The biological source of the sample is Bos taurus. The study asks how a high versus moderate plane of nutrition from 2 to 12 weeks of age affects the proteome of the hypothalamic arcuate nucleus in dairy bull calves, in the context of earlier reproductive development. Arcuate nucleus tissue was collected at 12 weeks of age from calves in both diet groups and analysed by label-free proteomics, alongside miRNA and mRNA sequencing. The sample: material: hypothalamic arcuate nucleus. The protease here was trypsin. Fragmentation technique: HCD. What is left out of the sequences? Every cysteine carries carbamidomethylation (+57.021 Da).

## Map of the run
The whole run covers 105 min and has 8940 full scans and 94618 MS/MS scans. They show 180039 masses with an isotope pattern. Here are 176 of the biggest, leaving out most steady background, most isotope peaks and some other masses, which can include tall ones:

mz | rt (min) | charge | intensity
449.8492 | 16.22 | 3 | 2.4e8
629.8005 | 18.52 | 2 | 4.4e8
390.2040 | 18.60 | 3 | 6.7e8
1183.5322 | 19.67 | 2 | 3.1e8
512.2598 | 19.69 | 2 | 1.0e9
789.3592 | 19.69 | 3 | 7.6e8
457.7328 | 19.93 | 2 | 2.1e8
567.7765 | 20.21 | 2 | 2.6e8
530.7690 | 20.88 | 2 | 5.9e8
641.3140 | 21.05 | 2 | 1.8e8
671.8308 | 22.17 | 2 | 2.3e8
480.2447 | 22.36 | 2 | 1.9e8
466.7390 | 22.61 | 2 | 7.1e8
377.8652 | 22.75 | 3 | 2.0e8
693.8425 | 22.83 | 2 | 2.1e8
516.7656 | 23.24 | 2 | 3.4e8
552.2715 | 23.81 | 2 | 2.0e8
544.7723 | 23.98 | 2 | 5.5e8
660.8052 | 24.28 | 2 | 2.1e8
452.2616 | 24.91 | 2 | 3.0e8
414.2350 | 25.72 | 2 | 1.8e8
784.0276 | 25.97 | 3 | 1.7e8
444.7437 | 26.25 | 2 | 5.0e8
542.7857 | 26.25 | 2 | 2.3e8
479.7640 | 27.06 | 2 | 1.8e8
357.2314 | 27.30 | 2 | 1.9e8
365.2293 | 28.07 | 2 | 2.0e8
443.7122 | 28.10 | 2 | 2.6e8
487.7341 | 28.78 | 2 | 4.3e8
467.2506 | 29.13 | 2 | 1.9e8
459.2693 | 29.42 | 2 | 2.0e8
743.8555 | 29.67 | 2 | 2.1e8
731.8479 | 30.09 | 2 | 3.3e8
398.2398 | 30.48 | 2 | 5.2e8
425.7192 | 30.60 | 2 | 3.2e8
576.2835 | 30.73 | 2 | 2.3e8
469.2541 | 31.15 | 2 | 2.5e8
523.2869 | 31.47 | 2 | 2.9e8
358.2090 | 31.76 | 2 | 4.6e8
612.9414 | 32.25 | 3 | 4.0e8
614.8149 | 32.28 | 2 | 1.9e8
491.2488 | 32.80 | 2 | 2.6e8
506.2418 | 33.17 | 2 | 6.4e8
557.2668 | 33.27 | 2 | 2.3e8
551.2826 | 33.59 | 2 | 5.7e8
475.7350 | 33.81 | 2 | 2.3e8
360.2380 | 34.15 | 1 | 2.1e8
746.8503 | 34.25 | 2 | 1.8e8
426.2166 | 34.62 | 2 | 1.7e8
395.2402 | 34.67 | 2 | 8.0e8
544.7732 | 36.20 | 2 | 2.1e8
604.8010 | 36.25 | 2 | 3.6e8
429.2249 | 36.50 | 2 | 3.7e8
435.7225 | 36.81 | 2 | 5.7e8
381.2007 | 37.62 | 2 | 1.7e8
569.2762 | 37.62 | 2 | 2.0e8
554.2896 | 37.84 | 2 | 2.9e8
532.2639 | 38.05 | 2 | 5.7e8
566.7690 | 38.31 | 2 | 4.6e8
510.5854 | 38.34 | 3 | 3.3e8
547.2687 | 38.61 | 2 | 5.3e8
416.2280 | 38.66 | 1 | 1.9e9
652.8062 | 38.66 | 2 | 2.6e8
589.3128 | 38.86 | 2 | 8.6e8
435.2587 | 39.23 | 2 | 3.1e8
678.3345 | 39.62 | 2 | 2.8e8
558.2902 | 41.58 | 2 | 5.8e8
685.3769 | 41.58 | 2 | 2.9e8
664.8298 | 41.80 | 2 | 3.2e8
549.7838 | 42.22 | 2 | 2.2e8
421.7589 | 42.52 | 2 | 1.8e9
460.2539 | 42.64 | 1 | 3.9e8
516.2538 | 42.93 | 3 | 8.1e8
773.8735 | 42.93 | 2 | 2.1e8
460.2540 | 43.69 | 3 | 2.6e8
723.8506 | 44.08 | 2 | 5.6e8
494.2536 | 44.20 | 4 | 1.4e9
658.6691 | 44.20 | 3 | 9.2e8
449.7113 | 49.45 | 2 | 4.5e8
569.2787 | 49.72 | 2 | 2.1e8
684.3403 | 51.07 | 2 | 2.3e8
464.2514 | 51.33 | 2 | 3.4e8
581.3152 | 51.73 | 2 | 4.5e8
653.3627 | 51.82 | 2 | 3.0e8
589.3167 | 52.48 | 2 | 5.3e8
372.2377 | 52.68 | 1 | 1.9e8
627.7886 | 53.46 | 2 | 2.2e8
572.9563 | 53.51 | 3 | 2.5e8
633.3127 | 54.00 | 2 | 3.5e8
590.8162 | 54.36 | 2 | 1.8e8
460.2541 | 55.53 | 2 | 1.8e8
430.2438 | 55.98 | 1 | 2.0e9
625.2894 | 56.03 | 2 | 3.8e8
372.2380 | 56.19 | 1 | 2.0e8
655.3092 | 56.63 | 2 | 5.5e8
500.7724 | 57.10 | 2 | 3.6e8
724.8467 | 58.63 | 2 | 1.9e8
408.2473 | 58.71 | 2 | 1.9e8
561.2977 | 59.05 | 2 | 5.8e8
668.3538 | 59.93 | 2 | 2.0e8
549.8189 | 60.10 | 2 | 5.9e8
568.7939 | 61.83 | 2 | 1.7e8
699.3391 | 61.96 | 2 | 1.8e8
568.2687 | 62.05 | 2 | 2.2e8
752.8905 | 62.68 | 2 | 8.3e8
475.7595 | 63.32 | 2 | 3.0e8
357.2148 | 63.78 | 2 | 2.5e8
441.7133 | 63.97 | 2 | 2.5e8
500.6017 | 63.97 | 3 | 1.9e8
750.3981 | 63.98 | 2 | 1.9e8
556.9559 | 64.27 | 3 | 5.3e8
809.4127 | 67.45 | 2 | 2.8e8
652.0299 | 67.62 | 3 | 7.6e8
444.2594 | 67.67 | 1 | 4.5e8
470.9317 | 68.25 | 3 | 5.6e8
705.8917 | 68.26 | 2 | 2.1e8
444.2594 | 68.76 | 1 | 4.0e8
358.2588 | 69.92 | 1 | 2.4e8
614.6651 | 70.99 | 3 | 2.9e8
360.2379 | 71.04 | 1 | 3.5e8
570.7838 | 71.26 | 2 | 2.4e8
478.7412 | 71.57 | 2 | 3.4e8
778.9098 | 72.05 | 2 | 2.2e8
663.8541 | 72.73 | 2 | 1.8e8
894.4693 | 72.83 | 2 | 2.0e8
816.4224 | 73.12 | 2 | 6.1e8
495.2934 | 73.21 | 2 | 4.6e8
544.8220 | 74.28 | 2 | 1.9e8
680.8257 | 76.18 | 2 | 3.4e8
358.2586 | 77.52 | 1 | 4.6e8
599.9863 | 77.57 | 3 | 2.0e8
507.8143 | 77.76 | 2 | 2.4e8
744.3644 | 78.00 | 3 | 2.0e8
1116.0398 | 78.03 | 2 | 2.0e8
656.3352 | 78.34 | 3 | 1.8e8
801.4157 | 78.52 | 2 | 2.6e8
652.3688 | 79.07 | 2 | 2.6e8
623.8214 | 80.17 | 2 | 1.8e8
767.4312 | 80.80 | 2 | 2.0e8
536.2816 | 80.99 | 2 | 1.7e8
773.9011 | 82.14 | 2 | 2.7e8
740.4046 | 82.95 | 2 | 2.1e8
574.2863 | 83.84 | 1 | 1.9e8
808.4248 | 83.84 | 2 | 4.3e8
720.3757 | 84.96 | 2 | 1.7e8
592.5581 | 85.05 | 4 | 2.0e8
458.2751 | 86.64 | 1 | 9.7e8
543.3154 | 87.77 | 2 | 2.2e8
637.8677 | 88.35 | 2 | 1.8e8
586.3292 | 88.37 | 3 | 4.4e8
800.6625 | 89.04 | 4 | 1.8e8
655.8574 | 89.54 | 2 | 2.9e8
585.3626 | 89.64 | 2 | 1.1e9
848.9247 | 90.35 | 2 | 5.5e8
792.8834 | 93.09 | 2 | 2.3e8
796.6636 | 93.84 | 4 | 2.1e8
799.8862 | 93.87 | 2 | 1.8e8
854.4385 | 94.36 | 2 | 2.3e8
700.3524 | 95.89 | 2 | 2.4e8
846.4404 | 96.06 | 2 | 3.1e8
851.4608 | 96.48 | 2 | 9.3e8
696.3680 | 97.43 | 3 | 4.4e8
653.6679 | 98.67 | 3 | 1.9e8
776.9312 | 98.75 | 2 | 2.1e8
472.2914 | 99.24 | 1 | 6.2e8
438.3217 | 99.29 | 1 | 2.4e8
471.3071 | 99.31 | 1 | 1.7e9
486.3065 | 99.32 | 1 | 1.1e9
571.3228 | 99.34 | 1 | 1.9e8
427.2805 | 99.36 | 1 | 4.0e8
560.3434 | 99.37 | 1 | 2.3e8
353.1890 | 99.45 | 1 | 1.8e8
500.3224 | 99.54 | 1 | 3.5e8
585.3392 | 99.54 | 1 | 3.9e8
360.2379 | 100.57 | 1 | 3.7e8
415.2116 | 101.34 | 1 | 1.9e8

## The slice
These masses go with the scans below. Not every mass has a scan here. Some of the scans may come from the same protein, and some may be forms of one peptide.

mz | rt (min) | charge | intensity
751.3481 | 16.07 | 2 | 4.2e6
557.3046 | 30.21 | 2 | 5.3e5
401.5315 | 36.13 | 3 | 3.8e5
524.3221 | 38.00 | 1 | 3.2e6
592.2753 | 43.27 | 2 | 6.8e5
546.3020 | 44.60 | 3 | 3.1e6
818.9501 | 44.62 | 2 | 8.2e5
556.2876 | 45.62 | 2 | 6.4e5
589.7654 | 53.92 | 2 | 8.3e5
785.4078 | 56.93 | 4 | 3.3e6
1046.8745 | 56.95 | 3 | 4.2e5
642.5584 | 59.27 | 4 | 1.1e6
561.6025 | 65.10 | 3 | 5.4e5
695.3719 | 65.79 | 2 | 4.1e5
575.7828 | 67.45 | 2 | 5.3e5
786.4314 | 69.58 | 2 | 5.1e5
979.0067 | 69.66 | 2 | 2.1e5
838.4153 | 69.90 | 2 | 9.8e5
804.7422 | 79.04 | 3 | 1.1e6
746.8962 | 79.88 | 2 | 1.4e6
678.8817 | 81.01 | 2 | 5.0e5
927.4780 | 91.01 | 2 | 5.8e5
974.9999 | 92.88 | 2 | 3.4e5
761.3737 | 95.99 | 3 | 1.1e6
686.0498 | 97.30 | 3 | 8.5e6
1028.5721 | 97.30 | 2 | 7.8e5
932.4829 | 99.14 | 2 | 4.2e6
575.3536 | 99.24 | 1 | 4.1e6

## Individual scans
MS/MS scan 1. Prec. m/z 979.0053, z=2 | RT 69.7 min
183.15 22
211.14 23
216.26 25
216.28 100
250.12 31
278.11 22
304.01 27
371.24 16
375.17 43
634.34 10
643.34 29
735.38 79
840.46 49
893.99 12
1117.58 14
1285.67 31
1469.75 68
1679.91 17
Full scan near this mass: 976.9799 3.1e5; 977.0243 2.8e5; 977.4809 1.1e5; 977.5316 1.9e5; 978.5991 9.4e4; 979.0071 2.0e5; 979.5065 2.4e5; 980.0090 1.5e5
Putative peptide: NYPLPSPATTEGGSLTPVR
Confidence: 90%
Protein: Regulatory associated protein of MTOR complex 1 (RPTOR, F1MG06)
Annotated peaks:
* 735.38 = y15++
* 1469.75 = y15
* 840.46 = y17++
* 375.17 = b3
* 1285.67 = y13
* 250.12 = a2
* 643.34 = y13++
* 211.14 = PL internal
* 183.15 = PL-CO internal
* 278.11 = b2
* 1679.91 = y17
* 371.24 = y3
* 1117.58 = y11
* 634.34 = y13-H2O++

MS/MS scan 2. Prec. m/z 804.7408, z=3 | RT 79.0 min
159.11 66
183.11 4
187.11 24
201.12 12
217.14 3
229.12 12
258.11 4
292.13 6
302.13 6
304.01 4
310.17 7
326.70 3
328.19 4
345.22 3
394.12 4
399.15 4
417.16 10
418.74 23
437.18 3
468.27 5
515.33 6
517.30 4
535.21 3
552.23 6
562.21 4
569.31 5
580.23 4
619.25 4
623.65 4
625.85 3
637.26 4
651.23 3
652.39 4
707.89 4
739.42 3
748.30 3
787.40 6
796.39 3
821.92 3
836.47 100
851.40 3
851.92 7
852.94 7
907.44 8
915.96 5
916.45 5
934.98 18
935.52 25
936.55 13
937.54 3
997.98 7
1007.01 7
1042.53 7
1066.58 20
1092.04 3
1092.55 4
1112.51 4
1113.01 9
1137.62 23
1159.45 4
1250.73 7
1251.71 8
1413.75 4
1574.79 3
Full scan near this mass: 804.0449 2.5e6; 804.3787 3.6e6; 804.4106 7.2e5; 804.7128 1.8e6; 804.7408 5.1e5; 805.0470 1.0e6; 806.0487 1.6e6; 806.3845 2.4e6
Putative peptide: EVVAGSPELGQDFEHVTVLQEK at M+1
Confidence: 80%
Other contenders: something unlisted, probability 20%
Protein: Spectrin beta chain (SPTBN4, E1BLT3), if the peptide is right
Annotated peaks:
* 935.52 = y8-H2O
* 934.98 = y16++
* 201.12 = a2
* 229.12 = b2
* 310.17 = b3-H2O
* 1007.01 = y18++
* 997.98 = y18-H2O++
* 1042.53 = y19++
* 468.27 = y8-H2O++
* 328.19 = b3
* 517.30 = y4
* 1092.04 = y20++
* 821.92 = y14++

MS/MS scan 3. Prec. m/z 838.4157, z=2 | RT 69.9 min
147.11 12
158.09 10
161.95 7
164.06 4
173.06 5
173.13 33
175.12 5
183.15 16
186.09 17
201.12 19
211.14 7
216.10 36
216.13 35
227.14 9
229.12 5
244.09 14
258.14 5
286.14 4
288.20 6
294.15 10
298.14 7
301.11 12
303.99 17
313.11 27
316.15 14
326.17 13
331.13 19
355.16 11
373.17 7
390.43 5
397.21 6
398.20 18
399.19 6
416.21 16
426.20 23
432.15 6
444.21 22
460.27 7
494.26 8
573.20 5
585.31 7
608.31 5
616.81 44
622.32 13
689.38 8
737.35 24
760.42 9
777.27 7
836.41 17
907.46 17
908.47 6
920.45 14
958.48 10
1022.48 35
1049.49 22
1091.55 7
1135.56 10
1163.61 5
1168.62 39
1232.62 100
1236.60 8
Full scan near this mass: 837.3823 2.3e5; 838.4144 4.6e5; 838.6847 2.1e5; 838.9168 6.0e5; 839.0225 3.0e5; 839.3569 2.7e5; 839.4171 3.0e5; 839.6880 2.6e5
Putative peptide: SLDGAPIDAVDQSLM(+15.99)K
Confidence: 99%
Protein: Protein 4.1 (EPB41L2, A0A3Q1LWK1)
Annotated peaks:
* 1232.62 = y11
* 616.81 = y11++
* 1168.62 = y11-CH4SO
* 216.10 = QS internal
* 1022.48 = y9
* 173.13 = a2
* 313.11 = DQS-H2O internal
* 737.35 = y6
* 426.20 = b5-H2O
* 444.21 = b5
* 201.12 = b2
* 331.13 = DQS internal
* 836.41 = y7
* 907.46 = y8
* 416.21 = a5
* 183.15 = PI-CO internal
* 244.09 = DQ internal
* 316.15 = b3
* 622.32 = y5
* 326.17 = PID internal
* 147.11 = y1
* 355.16 = b4-H2O
* 1135.56 = y10
* 294.15 = y2
* 958.48 = y9-CH4SO
* 494.26 = y4
* 373.17 = b4
* 298.14 = b3-H2O
* 211.14 = PI internal
* 173.06 = DG internal
* 608.31 = y11-NH3++
* 229.12 = LD internal

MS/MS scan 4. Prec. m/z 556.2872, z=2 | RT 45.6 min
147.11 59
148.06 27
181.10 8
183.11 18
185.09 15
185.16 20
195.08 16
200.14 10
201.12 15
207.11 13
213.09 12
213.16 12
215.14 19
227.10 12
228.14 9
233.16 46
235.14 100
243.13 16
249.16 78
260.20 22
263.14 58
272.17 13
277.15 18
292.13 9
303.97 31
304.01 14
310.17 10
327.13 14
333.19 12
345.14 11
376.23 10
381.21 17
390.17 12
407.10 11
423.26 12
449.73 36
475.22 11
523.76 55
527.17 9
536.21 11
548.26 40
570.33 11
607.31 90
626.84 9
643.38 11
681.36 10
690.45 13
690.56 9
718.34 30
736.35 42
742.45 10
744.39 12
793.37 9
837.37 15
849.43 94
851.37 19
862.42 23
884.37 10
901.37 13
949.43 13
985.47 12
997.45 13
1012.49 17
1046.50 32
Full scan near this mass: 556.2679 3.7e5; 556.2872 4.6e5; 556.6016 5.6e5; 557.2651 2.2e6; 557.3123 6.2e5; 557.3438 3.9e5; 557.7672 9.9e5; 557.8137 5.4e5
Putative peptide: VYLEPEYAK
Confidence: 99%
Protein: MOB kinase activator 2 (MOB2, F1N180)
Annotated peaks:
* 235.14 = a2
* 849.43 = y7
* 607.31 = y5
* 147.11 = y1
* 263.14 = b2
* 736.35 = y6
* 718.34 = y6-H2O
* 381.21 = y3
* 1012.49 = y8
* 201.12 = y2-NH3
* 390.17 = PEY internal
* 200.14 = y2-H2O

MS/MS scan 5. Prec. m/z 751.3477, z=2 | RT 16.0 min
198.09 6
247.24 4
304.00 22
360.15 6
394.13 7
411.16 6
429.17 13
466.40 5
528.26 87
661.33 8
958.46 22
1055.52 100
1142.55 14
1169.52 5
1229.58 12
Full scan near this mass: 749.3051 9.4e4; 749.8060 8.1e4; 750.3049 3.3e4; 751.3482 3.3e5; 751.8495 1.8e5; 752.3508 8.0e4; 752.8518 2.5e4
Putative peptide: GSQSSPPAESQSSPR
Confidence: 90%
Protein: Protein 4.1 (EPB41L2, A0A3Q1LWK1)
Annotated peaks:
* 1055.52 = y10
* 528.26 = y10++
* 958.46 = y9
* 1142.55 = y11
* 429.17 = b5-H2O
* 1229.58 = y12
* 661.33 = y6
* 360.15 = b4

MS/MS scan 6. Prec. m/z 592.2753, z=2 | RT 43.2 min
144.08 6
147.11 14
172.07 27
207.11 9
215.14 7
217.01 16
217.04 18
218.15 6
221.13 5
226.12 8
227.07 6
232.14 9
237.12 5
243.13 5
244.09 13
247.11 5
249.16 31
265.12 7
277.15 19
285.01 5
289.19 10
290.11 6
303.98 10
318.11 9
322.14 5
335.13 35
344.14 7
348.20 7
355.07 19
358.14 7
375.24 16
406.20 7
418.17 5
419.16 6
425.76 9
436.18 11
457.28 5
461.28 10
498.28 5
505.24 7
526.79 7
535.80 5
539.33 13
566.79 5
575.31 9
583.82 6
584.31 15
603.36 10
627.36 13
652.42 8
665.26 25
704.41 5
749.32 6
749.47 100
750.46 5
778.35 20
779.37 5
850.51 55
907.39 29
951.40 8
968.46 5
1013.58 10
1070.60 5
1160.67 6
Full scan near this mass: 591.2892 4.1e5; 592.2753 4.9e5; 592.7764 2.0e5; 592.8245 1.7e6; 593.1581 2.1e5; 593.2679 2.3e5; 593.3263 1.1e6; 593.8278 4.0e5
Putative peptide: YLEICSADGR
Confidence: 99%
Protein: Alpha-1-syntrophin (SNTA1, Q0P5E6)
Annotated peaks:
* 249.16 = a2
* 907.39 = y8
* 665.26 = y6
* 778.35 = y7
* 277.15 = b2
* 232.14 = y2
* 406.20 = b3
* 505.24 = y5
Probably mixed in: NGYTPLHIAAK (2+), giving y1 147.11, b2 172.07, y2 218.15, y3 289.19, b3 335.13, b4 436.18, y5 539.33, y6 652.42, y7 749.47, y8 850.51, y9 1013.58, y10 1070.60

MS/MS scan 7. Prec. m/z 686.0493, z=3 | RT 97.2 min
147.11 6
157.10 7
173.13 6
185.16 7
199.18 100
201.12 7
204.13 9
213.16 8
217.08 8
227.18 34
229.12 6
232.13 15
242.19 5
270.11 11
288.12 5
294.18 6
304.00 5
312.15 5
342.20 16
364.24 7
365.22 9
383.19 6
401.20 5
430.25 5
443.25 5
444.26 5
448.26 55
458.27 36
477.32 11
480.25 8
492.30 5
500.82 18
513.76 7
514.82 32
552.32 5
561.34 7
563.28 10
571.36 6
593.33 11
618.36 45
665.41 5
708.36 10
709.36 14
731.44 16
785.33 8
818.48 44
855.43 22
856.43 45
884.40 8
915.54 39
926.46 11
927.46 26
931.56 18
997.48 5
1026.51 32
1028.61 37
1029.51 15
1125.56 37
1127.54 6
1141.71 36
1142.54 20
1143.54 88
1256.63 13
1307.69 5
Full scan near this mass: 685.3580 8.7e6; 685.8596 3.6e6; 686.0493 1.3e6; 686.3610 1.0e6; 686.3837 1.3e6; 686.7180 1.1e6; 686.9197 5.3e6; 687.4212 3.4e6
Putative peptide: KLPGDVTEGEVISLGLPFGK
Confidence: 99%
Protein: Polypyrimidine tract-binding protein 1 (PTBP1, Q8WN55)
Annotated peaks:
* 448.26 = y4
* 618.36 = y6
* 818.48 = y8
* 1026.51 = b10
* 931.56 = y9
* 731.44 = y7
* 593.33 = b6-NH3
* 270.11 = PGD internal
* 204.13 = y2
* 561.34 = y5
* 513.76 = b10++
* 147.11 = y1
* 383.19 = LPGD internal
* 242.19 = b2
* 288.12 = TEG internal
* 430.25 = y4-H2O
* 1307.69 = b13-H2O
Probably mixed in: LLDTAFDLDAFK (2+), giving b2 227.18, y2 294.18, b3 342.20, y3 365.22, b4 443.25, y4 480.25, y6 708.36, y7 855.43, y8 926.46, y10 1142.54

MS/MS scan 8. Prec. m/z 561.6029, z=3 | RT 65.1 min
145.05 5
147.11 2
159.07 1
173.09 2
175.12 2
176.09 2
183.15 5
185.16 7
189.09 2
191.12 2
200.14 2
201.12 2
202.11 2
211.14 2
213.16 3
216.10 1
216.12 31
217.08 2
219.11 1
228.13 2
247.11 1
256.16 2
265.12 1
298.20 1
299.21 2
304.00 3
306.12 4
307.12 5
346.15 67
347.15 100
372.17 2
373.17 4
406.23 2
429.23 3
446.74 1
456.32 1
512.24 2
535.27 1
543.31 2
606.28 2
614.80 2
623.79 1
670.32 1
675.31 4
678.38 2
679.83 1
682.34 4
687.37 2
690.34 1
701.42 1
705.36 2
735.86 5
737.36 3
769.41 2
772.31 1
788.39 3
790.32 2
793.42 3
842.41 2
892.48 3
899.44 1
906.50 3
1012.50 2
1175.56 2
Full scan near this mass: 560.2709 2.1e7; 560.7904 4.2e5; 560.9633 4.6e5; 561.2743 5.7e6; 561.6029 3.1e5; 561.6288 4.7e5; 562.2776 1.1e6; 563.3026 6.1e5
Putative peptide: no peptide assigned

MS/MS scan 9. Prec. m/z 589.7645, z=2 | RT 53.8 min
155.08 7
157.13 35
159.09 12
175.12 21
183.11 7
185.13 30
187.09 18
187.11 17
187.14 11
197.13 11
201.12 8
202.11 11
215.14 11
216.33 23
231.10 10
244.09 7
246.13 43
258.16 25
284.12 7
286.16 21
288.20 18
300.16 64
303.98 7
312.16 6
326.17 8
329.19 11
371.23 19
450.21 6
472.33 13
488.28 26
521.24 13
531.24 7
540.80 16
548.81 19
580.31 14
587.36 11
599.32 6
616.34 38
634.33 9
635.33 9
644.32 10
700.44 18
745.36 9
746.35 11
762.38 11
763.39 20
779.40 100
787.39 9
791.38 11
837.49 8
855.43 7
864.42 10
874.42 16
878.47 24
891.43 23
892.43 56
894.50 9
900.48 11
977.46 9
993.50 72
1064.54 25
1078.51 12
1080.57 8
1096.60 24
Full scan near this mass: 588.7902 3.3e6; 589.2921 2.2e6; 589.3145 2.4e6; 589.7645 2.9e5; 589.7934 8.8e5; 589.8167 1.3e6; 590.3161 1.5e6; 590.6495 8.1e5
Putative peptide: SNGEFWEPGR
Confidence: 90%
Protein: CD109 antigen (CD109, A0A3Q1M6A2)
Annotated peaks:
* 175.12 = y1
* 159.09 = immonium W
* 329.19 = y3
* 791.38 = y6
* 644.32 = y5
* 977.46 = y8
Probably mixed in: LADVYQAELR (2+), giving b2 185.13, y2 288.20, b3 300.16, y4 488.28, y5 616.34, y6 779.40, y7 878.47, y8 993.50, y9 1064.54

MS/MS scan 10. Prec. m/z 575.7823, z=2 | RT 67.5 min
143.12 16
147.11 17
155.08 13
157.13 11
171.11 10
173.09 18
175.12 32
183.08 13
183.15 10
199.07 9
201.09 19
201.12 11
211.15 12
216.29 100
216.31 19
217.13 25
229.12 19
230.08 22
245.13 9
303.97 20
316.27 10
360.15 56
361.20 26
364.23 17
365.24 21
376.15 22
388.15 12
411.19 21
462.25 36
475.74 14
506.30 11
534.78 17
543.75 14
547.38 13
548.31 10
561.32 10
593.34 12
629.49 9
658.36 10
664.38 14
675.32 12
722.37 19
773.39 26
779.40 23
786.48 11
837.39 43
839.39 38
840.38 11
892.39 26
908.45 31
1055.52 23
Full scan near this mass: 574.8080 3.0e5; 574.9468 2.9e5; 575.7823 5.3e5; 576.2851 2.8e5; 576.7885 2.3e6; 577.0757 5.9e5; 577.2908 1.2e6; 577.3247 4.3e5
Putative peptide: EALDM(+15.99)LTWR
Confidence: 99%
Protein: CD109 antigen (CD109, A0A3Q1M6A2)
Annotated peaks:
* 837.39 = y6
* 462.25 = y3
* 175.12 = y1
* 361.20 = y2
* 773.39 = y6-CH4SO
* 376.15 = LDM(+15.99) internal
* 411.19 = b4-H2O
* 722.37 = y5
* 201.09 = b2
* 173.09 = a2
* 475.74 = y7++
* 183.08 = b2-H2O

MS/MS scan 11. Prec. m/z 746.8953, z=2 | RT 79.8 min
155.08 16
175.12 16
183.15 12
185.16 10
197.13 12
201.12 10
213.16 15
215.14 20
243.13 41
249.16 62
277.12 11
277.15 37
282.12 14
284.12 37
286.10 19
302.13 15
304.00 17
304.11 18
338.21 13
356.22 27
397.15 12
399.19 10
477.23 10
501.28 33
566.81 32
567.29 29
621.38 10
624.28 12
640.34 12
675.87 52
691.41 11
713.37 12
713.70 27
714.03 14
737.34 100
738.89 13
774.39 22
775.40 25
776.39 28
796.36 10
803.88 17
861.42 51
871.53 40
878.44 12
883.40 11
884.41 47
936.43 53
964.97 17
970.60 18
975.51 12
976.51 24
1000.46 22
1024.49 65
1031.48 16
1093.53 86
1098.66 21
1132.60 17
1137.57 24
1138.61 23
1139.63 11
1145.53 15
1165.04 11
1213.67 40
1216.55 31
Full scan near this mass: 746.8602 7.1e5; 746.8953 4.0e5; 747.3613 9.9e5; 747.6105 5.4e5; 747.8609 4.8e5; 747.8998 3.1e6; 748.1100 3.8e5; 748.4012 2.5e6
Putative peptide: ELLLYSCLPQTR
Confidence: 99%
Protein: Alpha-1-syntrophin (SNTA1, Q0P5E6)
Annotated peaks:
* 1024.49 = y8
* 861.42 = y7
* 243.13 = b2
* 501.28 = y4
* 356.22 = b3
* 1137.57 = y9
* 774.39 = y6
* 215.14 = a2
* 175.12 = y1
* 338.21 = b3-H2O
Probably mixed in: IYANFFPYGDASK (2+), giving b2 277.15, y5 477.23, y7 737.34, y8 884.41, y9 1031.48, y10 1145.53, y11 1216.55

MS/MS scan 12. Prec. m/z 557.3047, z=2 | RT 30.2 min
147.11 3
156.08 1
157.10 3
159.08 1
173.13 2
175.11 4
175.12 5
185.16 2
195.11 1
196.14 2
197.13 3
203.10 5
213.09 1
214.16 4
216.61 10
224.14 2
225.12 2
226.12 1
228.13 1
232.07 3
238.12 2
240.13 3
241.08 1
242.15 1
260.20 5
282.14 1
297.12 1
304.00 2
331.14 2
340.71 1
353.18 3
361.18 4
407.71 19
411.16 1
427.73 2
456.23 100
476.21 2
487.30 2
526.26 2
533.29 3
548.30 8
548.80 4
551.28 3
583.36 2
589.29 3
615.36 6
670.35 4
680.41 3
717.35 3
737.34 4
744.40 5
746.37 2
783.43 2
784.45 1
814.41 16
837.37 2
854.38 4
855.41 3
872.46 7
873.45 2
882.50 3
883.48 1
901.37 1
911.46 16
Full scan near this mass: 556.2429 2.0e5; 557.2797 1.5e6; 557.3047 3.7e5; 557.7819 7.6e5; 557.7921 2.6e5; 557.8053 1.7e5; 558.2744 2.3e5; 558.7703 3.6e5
Putative peptide: QLQEGAAQLR
Confidence: 99%
Protein: Spectrin beta chain (SPTBN4, E1BLT3)
Annotated peaks:
* 548.30 = precursor-H2O++
* 872.46 = y8
* 615.36 = y6
* 175.12 = y1
* 744.40 = y7
* 548.80 = precursor-NH3++
* 214.16 = a2
* 353.18 = b3-NH3
* 427.73 = y8-H2O++
* 487.30 = y4
* 224.14 = b2-H2O
* 225.12 = b2-NH3
* 242.15 = b2

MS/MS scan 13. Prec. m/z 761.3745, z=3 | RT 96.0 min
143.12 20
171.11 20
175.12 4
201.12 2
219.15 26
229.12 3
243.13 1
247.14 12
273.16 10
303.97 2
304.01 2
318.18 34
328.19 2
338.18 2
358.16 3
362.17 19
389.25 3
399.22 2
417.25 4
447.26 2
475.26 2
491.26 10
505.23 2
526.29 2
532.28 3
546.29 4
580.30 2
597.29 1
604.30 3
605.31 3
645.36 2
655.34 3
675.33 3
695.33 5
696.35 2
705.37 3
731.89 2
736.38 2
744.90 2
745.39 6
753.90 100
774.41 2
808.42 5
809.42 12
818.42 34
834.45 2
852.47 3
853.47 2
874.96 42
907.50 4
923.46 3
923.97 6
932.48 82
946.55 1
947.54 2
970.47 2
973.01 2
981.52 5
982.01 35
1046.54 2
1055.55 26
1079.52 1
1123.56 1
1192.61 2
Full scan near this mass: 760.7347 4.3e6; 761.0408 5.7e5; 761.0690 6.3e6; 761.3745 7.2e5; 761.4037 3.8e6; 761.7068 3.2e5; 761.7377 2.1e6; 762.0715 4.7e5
Putative peptide: SVAHLFADETSSEVLDELYR at M+1
Confidence: 90%
Protein: Tumor necrosis factor alpha-induced protein 8-like protein 2 (TNFAIP8L2, Q3ZBK5)
Annotated peaks:
* 808.42 = y6
* 695.33 = y5
* 175.12 = y1
* 907.50 = y7
* 1192.61 = y10-H2O
* 328.19 = b6++
* 580.30 = y4
* 338.18 = y2
* 970.47 = b9
* 597.29 = y10-NH3++
* 1123.56 = y9

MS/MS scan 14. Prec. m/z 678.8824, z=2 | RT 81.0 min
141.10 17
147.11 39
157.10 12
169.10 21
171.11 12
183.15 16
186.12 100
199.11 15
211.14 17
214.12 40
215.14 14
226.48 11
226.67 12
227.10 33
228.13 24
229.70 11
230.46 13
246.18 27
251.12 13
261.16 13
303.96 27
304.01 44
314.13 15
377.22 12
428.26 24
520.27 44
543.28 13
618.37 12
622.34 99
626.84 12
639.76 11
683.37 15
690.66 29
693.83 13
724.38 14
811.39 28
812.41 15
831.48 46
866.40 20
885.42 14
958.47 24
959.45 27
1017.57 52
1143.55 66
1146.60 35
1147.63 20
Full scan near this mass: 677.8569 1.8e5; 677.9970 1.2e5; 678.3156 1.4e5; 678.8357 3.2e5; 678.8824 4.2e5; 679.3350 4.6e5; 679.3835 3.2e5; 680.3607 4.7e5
Putative peptide: LPESVNVMQIVK
Confidence: 99%
Protein: Regulatory associated protein of MTOR complex 1 (RPTOR, F1MG06)
Annotated peaks:
* 622.34 = y11++
* 1017.57 = y9
* 831.48 = y7
* 147.11 = y1
* 246.18 = y2
* 211.14 = b2
* 183.15 = a2
* 314.13 = PES internal
* 618.37 = y5

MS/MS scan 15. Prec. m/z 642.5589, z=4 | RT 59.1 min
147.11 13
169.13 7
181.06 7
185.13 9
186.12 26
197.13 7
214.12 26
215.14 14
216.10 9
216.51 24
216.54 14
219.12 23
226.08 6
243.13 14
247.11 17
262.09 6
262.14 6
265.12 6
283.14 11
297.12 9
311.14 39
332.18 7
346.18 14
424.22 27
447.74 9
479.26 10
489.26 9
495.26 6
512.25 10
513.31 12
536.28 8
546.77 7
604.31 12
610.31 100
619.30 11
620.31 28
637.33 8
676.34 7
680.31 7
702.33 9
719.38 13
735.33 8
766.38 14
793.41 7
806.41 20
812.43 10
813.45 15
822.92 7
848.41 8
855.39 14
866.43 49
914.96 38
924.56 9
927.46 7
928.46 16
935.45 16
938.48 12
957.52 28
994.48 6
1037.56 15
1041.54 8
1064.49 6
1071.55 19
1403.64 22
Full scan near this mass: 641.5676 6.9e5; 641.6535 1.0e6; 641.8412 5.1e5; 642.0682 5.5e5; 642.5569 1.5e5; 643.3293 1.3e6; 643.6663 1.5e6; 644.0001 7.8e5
Putative peptide: unknown

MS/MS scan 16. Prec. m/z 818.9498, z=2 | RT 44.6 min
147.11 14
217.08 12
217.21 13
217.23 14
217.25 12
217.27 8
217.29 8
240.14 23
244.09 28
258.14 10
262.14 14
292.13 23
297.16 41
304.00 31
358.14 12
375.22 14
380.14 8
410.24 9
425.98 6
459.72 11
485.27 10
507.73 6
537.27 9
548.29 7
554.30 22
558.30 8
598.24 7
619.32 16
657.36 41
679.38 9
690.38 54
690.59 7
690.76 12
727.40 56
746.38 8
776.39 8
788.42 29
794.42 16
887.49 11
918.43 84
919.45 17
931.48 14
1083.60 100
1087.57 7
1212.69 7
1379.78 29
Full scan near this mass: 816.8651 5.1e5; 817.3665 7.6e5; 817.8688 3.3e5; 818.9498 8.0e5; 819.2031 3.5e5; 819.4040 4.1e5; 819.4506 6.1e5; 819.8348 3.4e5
Putative peptide: KEPAQPVVGEQVLDK
Confidence: 99%
Protein: Protein 4.1 (EPB41L2, A0A3Q1LWK1)
Annotated peaks:
* 1083.60 = y10
* 690.38 = y13++
* 297.16 = PAQ internal
* 788.42 = y7
* 240.14 = b2-H2O
* 554.30 = b5
* 375.22 = y3
* 262.14 = y2
* 147.11 = y1
* 887.49 = y8
* 258.14 = b2
* 485.27 = y9-NH3++
* 537.27 = b5-NH3
* 679.38 = b13-H2O++
* 746.38 = y14-NH3++

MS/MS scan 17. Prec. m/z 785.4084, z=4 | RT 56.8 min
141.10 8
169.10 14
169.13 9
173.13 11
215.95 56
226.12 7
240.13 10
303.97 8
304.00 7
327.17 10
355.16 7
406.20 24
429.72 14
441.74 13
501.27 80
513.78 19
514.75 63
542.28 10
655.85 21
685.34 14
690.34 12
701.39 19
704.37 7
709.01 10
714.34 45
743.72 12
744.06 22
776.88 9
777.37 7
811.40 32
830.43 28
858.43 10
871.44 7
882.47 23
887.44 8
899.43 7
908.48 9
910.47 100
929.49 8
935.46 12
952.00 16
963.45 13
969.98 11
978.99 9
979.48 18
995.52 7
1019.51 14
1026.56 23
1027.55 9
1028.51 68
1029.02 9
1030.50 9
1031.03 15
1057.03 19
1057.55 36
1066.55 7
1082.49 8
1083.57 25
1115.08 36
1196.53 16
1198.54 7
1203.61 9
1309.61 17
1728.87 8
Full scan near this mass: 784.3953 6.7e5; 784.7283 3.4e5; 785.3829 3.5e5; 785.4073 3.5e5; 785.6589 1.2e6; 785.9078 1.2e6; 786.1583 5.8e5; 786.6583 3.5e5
Putative peptide: VVDREDPVPAASPVTHAGASVGPVETVPQEK
Confidence: 99%
Protein: Protein 4.1 (EPB41L2, A0A3Q1LWK1)
Annotated peaks:
* 910.47 = b8
* 501.27 = y4
* 1028.51 = b21++
* 714.34 = b6
* 1057.55 = y22-H2O++
* 1115.08 = y23++
* 811.40 = b7
* 830.43 = y7
* 1083.57 = y10
* 406.20 = b7++
* 1026.56 = y9
* 882.47 = a8
* 744.06 = y23+++ isotope
* 513.78 = y9++
* 1057.03 = b22++
* 701.39 = y6
* 979.48 = b20++ isotope
* 952.00 = y19++
* 1031.03 = y21++
* 169.10 = PA internal
* 1019.51 = b21-H2O++
* 743.72 = y23+++
* 935.46 = b19++
* 969.98 = b20-H2O++
* 240.13 = PAA internal
* 327.17 = PAAS internal
* 542.28 = y10++
* 978.99 = b20++
* 929.49 = y8
* 141.10 = PA-CO internal
* 226.12 = PQ internal
* 871.44 = b17++
* 1066.55 = y22++
* 355.16 = PQE internal
* 995.52 = y20++

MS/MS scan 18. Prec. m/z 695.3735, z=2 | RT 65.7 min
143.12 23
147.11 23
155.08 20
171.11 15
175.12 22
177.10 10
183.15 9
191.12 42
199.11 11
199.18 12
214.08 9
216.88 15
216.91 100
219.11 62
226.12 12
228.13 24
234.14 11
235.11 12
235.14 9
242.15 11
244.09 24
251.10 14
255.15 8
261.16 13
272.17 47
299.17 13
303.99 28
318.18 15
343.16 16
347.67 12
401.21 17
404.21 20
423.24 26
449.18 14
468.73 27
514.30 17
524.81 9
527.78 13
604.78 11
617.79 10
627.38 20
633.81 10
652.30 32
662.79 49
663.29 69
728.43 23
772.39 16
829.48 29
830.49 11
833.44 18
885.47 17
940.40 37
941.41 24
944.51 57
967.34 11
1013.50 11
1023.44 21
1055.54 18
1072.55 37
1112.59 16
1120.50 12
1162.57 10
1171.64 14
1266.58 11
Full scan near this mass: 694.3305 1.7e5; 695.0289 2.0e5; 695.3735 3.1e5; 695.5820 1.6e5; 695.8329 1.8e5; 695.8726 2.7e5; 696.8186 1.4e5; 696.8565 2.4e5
Putative peptide: AFVQDTTLIEPR
Confidence: 99%
Protein: Cap-specific mRNA (nucleoside-2'-O-)-methyltransferase 1 (CMTR1, A2VE39)
Annotated peaks:
* 219.11 = b2
* 944.51 = y8
* 272.17 = y2
* 191.12 = a2
* 1072.55 = y9
* 829.48 = y7
* 728.43 = y6
* 175.12 = y1
* 627.38 = y5
* 1055.54 = y9-NH3
* 401.21 = y3
* 514.30 = y4
* 343.16 = VQD internal
* 318.18 = b3
* 1171.64 = y10
* 527.78 = y9-H2O++
* 255.15 = y2-NH3

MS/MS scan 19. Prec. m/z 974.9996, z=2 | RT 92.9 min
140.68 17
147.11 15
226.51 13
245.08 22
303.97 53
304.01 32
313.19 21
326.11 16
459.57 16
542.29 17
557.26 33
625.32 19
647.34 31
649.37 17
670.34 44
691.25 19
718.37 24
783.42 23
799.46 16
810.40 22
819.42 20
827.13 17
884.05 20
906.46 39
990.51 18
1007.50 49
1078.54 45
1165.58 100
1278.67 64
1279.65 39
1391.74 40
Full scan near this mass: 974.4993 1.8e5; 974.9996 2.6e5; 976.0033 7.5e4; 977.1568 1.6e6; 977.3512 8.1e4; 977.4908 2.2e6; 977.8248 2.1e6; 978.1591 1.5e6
Putative peptide: DELQALLSATSTAGSQDIK at M+1
Confidence: 99%
Protein: Alpha-1-syntrophin (SNTA1, Q0P5E6)
Annotated peaks:
* 1165.58 = y12
* 1278.67 = y13
* 1007.50 = y10
* 1078.54 = y11
* 670.34 = b6
* 1391.74 = y14
* 906.46 = y9
* 557.26 = b5
* 647.34 = y6
* 718.37 = y7
* 783.42 = b7
* 245.08 = b2
* 313.19 = LQA internal
* 819.42 = y8
* 147.11 = y1

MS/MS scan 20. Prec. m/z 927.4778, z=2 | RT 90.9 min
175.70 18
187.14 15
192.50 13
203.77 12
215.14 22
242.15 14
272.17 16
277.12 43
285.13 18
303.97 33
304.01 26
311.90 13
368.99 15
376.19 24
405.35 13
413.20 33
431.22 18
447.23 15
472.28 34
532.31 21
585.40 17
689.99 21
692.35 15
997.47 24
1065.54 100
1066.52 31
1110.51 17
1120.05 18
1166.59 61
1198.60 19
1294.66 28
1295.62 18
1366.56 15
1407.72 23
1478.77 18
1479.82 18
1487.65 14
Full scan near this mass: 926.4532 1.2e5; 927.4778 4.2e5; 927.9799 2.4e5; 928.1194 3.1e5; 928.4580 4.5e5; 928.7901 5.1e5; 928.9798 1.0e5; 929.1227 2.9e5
Putative peptide: FEVALQTPLYCSLNAK
Confidence: 99%
Protein: CD109 antigen (CD109, A0A3Q1M6A2)
Annotated peaks:
* 1065.54 = y9
* 1166.59 = y10
* 277.12 = b2
* 1294.66 = y11
* 376.19 = b3
* 1407.72 = y12
* 532.31 = y5
* 1478.77 = y13
* 447.23 = b4
* 692.35 = y6

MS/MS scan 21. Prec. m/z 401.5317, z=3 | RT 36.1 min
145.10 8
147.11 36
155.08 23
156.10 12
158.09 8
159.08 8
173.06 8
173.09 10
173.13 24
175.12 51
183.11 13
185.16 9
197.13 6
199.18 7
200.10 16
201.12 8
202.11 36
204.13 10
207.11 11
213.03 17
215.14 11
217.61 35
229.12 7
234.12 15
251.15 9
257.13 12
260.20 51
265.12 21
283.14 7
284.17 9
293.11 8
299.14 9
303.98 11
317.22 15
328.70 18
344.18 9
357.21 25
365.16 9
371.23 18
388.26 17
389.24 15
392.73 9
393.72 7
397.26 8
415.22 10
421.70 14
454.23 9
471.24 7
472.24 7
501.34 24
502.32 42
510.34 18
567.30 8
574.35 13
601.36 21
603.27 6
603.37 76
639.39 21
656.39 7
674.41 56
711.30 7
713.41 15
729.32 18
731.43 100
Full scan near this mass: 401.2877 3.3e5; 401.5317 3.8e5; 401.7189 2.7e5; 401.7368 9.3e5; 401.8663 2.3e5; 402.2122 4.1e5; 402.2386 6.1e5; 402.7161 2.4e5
Putative peptide: NFVLDNTDHK
Confidence: 90%
Protein: Cap-specific mRNA (nucleoside-2'-O-)-methyltransferase 1 (CMTR1, A2VE39)
Annotated peaks:
* 147.11 = y1
* 729.32 = y6
* 200.10 = y3++
* 234.12 = a2
* 421.70 = y7++
* 284.17 = y2
* 299.14 = y5-NH3++
* 365.16 = y6++
* 471.24 = y8++
* 711.30 = y6-H2O

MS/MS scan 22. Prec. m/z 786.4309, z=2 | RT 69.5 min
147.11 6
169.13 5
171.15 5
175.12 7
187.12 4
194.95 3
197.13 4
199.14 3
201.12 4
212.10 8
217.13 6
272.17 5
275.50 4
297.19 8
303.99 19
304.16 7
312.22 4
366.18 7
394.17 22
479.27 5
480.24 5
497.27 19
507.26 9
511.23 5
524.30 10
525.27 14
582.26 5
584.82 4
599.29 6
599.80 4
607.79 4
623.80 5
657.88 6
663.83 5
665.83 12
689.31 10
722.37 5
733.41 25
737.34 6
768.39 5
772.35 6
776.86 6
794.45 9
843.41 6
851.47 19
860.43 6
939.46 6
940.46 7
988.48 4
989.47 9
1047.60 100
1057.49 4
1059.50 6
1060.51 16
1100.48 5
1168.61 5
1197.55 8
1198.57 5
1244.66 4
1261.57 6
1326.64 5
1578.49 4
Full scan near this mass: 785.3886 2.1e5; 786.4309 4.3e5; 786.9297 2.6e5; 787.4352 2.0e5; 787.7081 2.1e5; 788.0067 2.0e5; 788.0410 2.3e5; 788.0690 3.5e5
Putative peptide: EAGPGLPVGPSLPQPR
Confidence: 90%
Protein: Spectrin beta chain (SPTBN4, E1BLT3)
Annotated peaks:
* 1047.60 = y10
* 394.17 = b5-H2O
* 851.47 = y8
* 497.27 = y4
* 525.27 = b6
* 524.30 = y10++
* 507.26 = b6-H2O
* 794.45 = y7
* 212.10 = GPG internal
* 175.12 = y1
* 657.88 = y13++
* 169.13 = PV-CO internal
* 272.17 = y2
* 201.12 = SL internal
* 197.13 = PV internal

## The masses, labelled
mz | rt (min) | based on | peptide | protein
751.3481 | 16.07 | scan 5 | GSQSSPPAESQSSPR | EPB41L2
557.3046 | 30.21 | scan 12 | QLQEGAAQLR | SPTBN4
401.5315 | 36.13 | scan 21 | NFVLDNTDHK | CMTR1
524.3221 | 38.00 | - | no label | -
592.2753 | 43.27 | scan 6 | YLEICSADGR | SNTA1
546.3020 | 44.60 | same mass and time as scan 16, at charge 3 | KEPAQPVVGEQVLDK | EPB41L2
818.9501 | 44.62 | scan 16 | KEPAQPVVGEQVLDK | EPB41L2
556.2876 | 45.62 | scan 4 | VYLEPEYAK | MOB2
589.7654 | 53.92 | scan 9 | SNGEFWEPGR | CD109
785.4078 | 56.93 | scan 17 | VVDREDPVPAASPVTHAGASVGPVETVPQEK | EPB41L2
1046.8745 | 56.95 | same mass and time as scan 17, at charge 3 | VVDREDPVPAASPVTHAGASVGPVETVPQEK | EPB41L2
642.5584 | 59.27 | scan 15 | no label | -
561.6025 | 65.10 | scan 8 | no label | -
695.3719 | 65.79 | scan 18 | AFVQDTTLIEPR | CMTR1
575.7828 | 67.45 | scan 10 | EALDM(+15.99)LTWR | CD109
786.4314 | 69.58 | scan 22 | EAGPGLPVGPSLPQPR | SPTBN4
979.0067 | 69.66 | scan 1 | NYPLPSPATTEGGSLTPVR | RPTOR
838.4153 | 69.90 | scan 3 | SLDGAPIDAVDQSLM(+15.99)K | EPB41L2
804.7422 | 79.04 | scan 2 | EVVAGSPELGQDFEHVTVLQEK at M+1 (uncertain) | SPTBN4, if the peptide is right
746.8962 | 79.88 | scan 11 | ELLLYSCLPQTR | SNTA1
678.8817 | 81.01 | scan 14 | LPESVNVMQIVK | RPTOR
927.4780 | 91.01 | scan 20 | FEVALQTPLYCSLNAK | CD109
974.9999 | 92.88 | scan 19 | DELQALLSATSTAGSQDIK at M+1 | SNTA1
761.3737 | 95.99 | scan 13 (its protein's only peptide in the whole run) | SVAHLFADETSSEVLDELYR at M+1 | TNFAIP8L2 (rests on one peptide)
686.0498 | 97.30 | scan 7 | KLPGDVTEGEVISLGLPFGK | PTBP1
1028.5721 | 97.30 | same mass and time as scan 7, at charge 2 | KLPGDVTEGEVISLGLPFGK | PTBP1
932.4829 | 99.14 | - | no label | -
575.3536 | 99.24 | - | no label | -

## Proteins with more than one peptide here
- Scans 1 and 14: 2 peptides of Regulatory associated protein of MTOR complex 1 (RPTOR, F1MG06). These scans cover residues 709-727 and 1261-1272 of its 1353 residues.
- Scans 3, 5, 16 and 17: 4 peptides of Protein 4.1 (EPB41L2, A0A3Q1LWK1). These scans cover residues 46-60, 100-114, 538-553 and 829-859 of its 1046 residues.
- Scans 6, 11 and 19: 3 peptides of Alpha-1-syntrophin (SNTA1, Q0P5E6). These scans cover residues 235-244, 277-295 and 320-331 of its 505 residues.
- Scans 9, 10 and 20: 3 peptides of CD109 antigen (CD109, A0A3Q1M6A2). These scans cover residues 229-244, 1023-1032 and 1106-1114 of its 1445 residues.
- Scans 12 and 22: 2 peptides of Spectrin beta chain (SPTBN4, E1BLT3). These scans cover residues 1891-1900 and 2334-2349 of its 2564 residues. Scan 2 may belong here too.
- Scans 18 and 21: 2 peptides of Cap-specific mRNA (nucleoside-2'-O-)-methyltransferase 1 (CMTR1, A2VE39). These scans cover residues 347-356 and 516-527 of its 835 residues.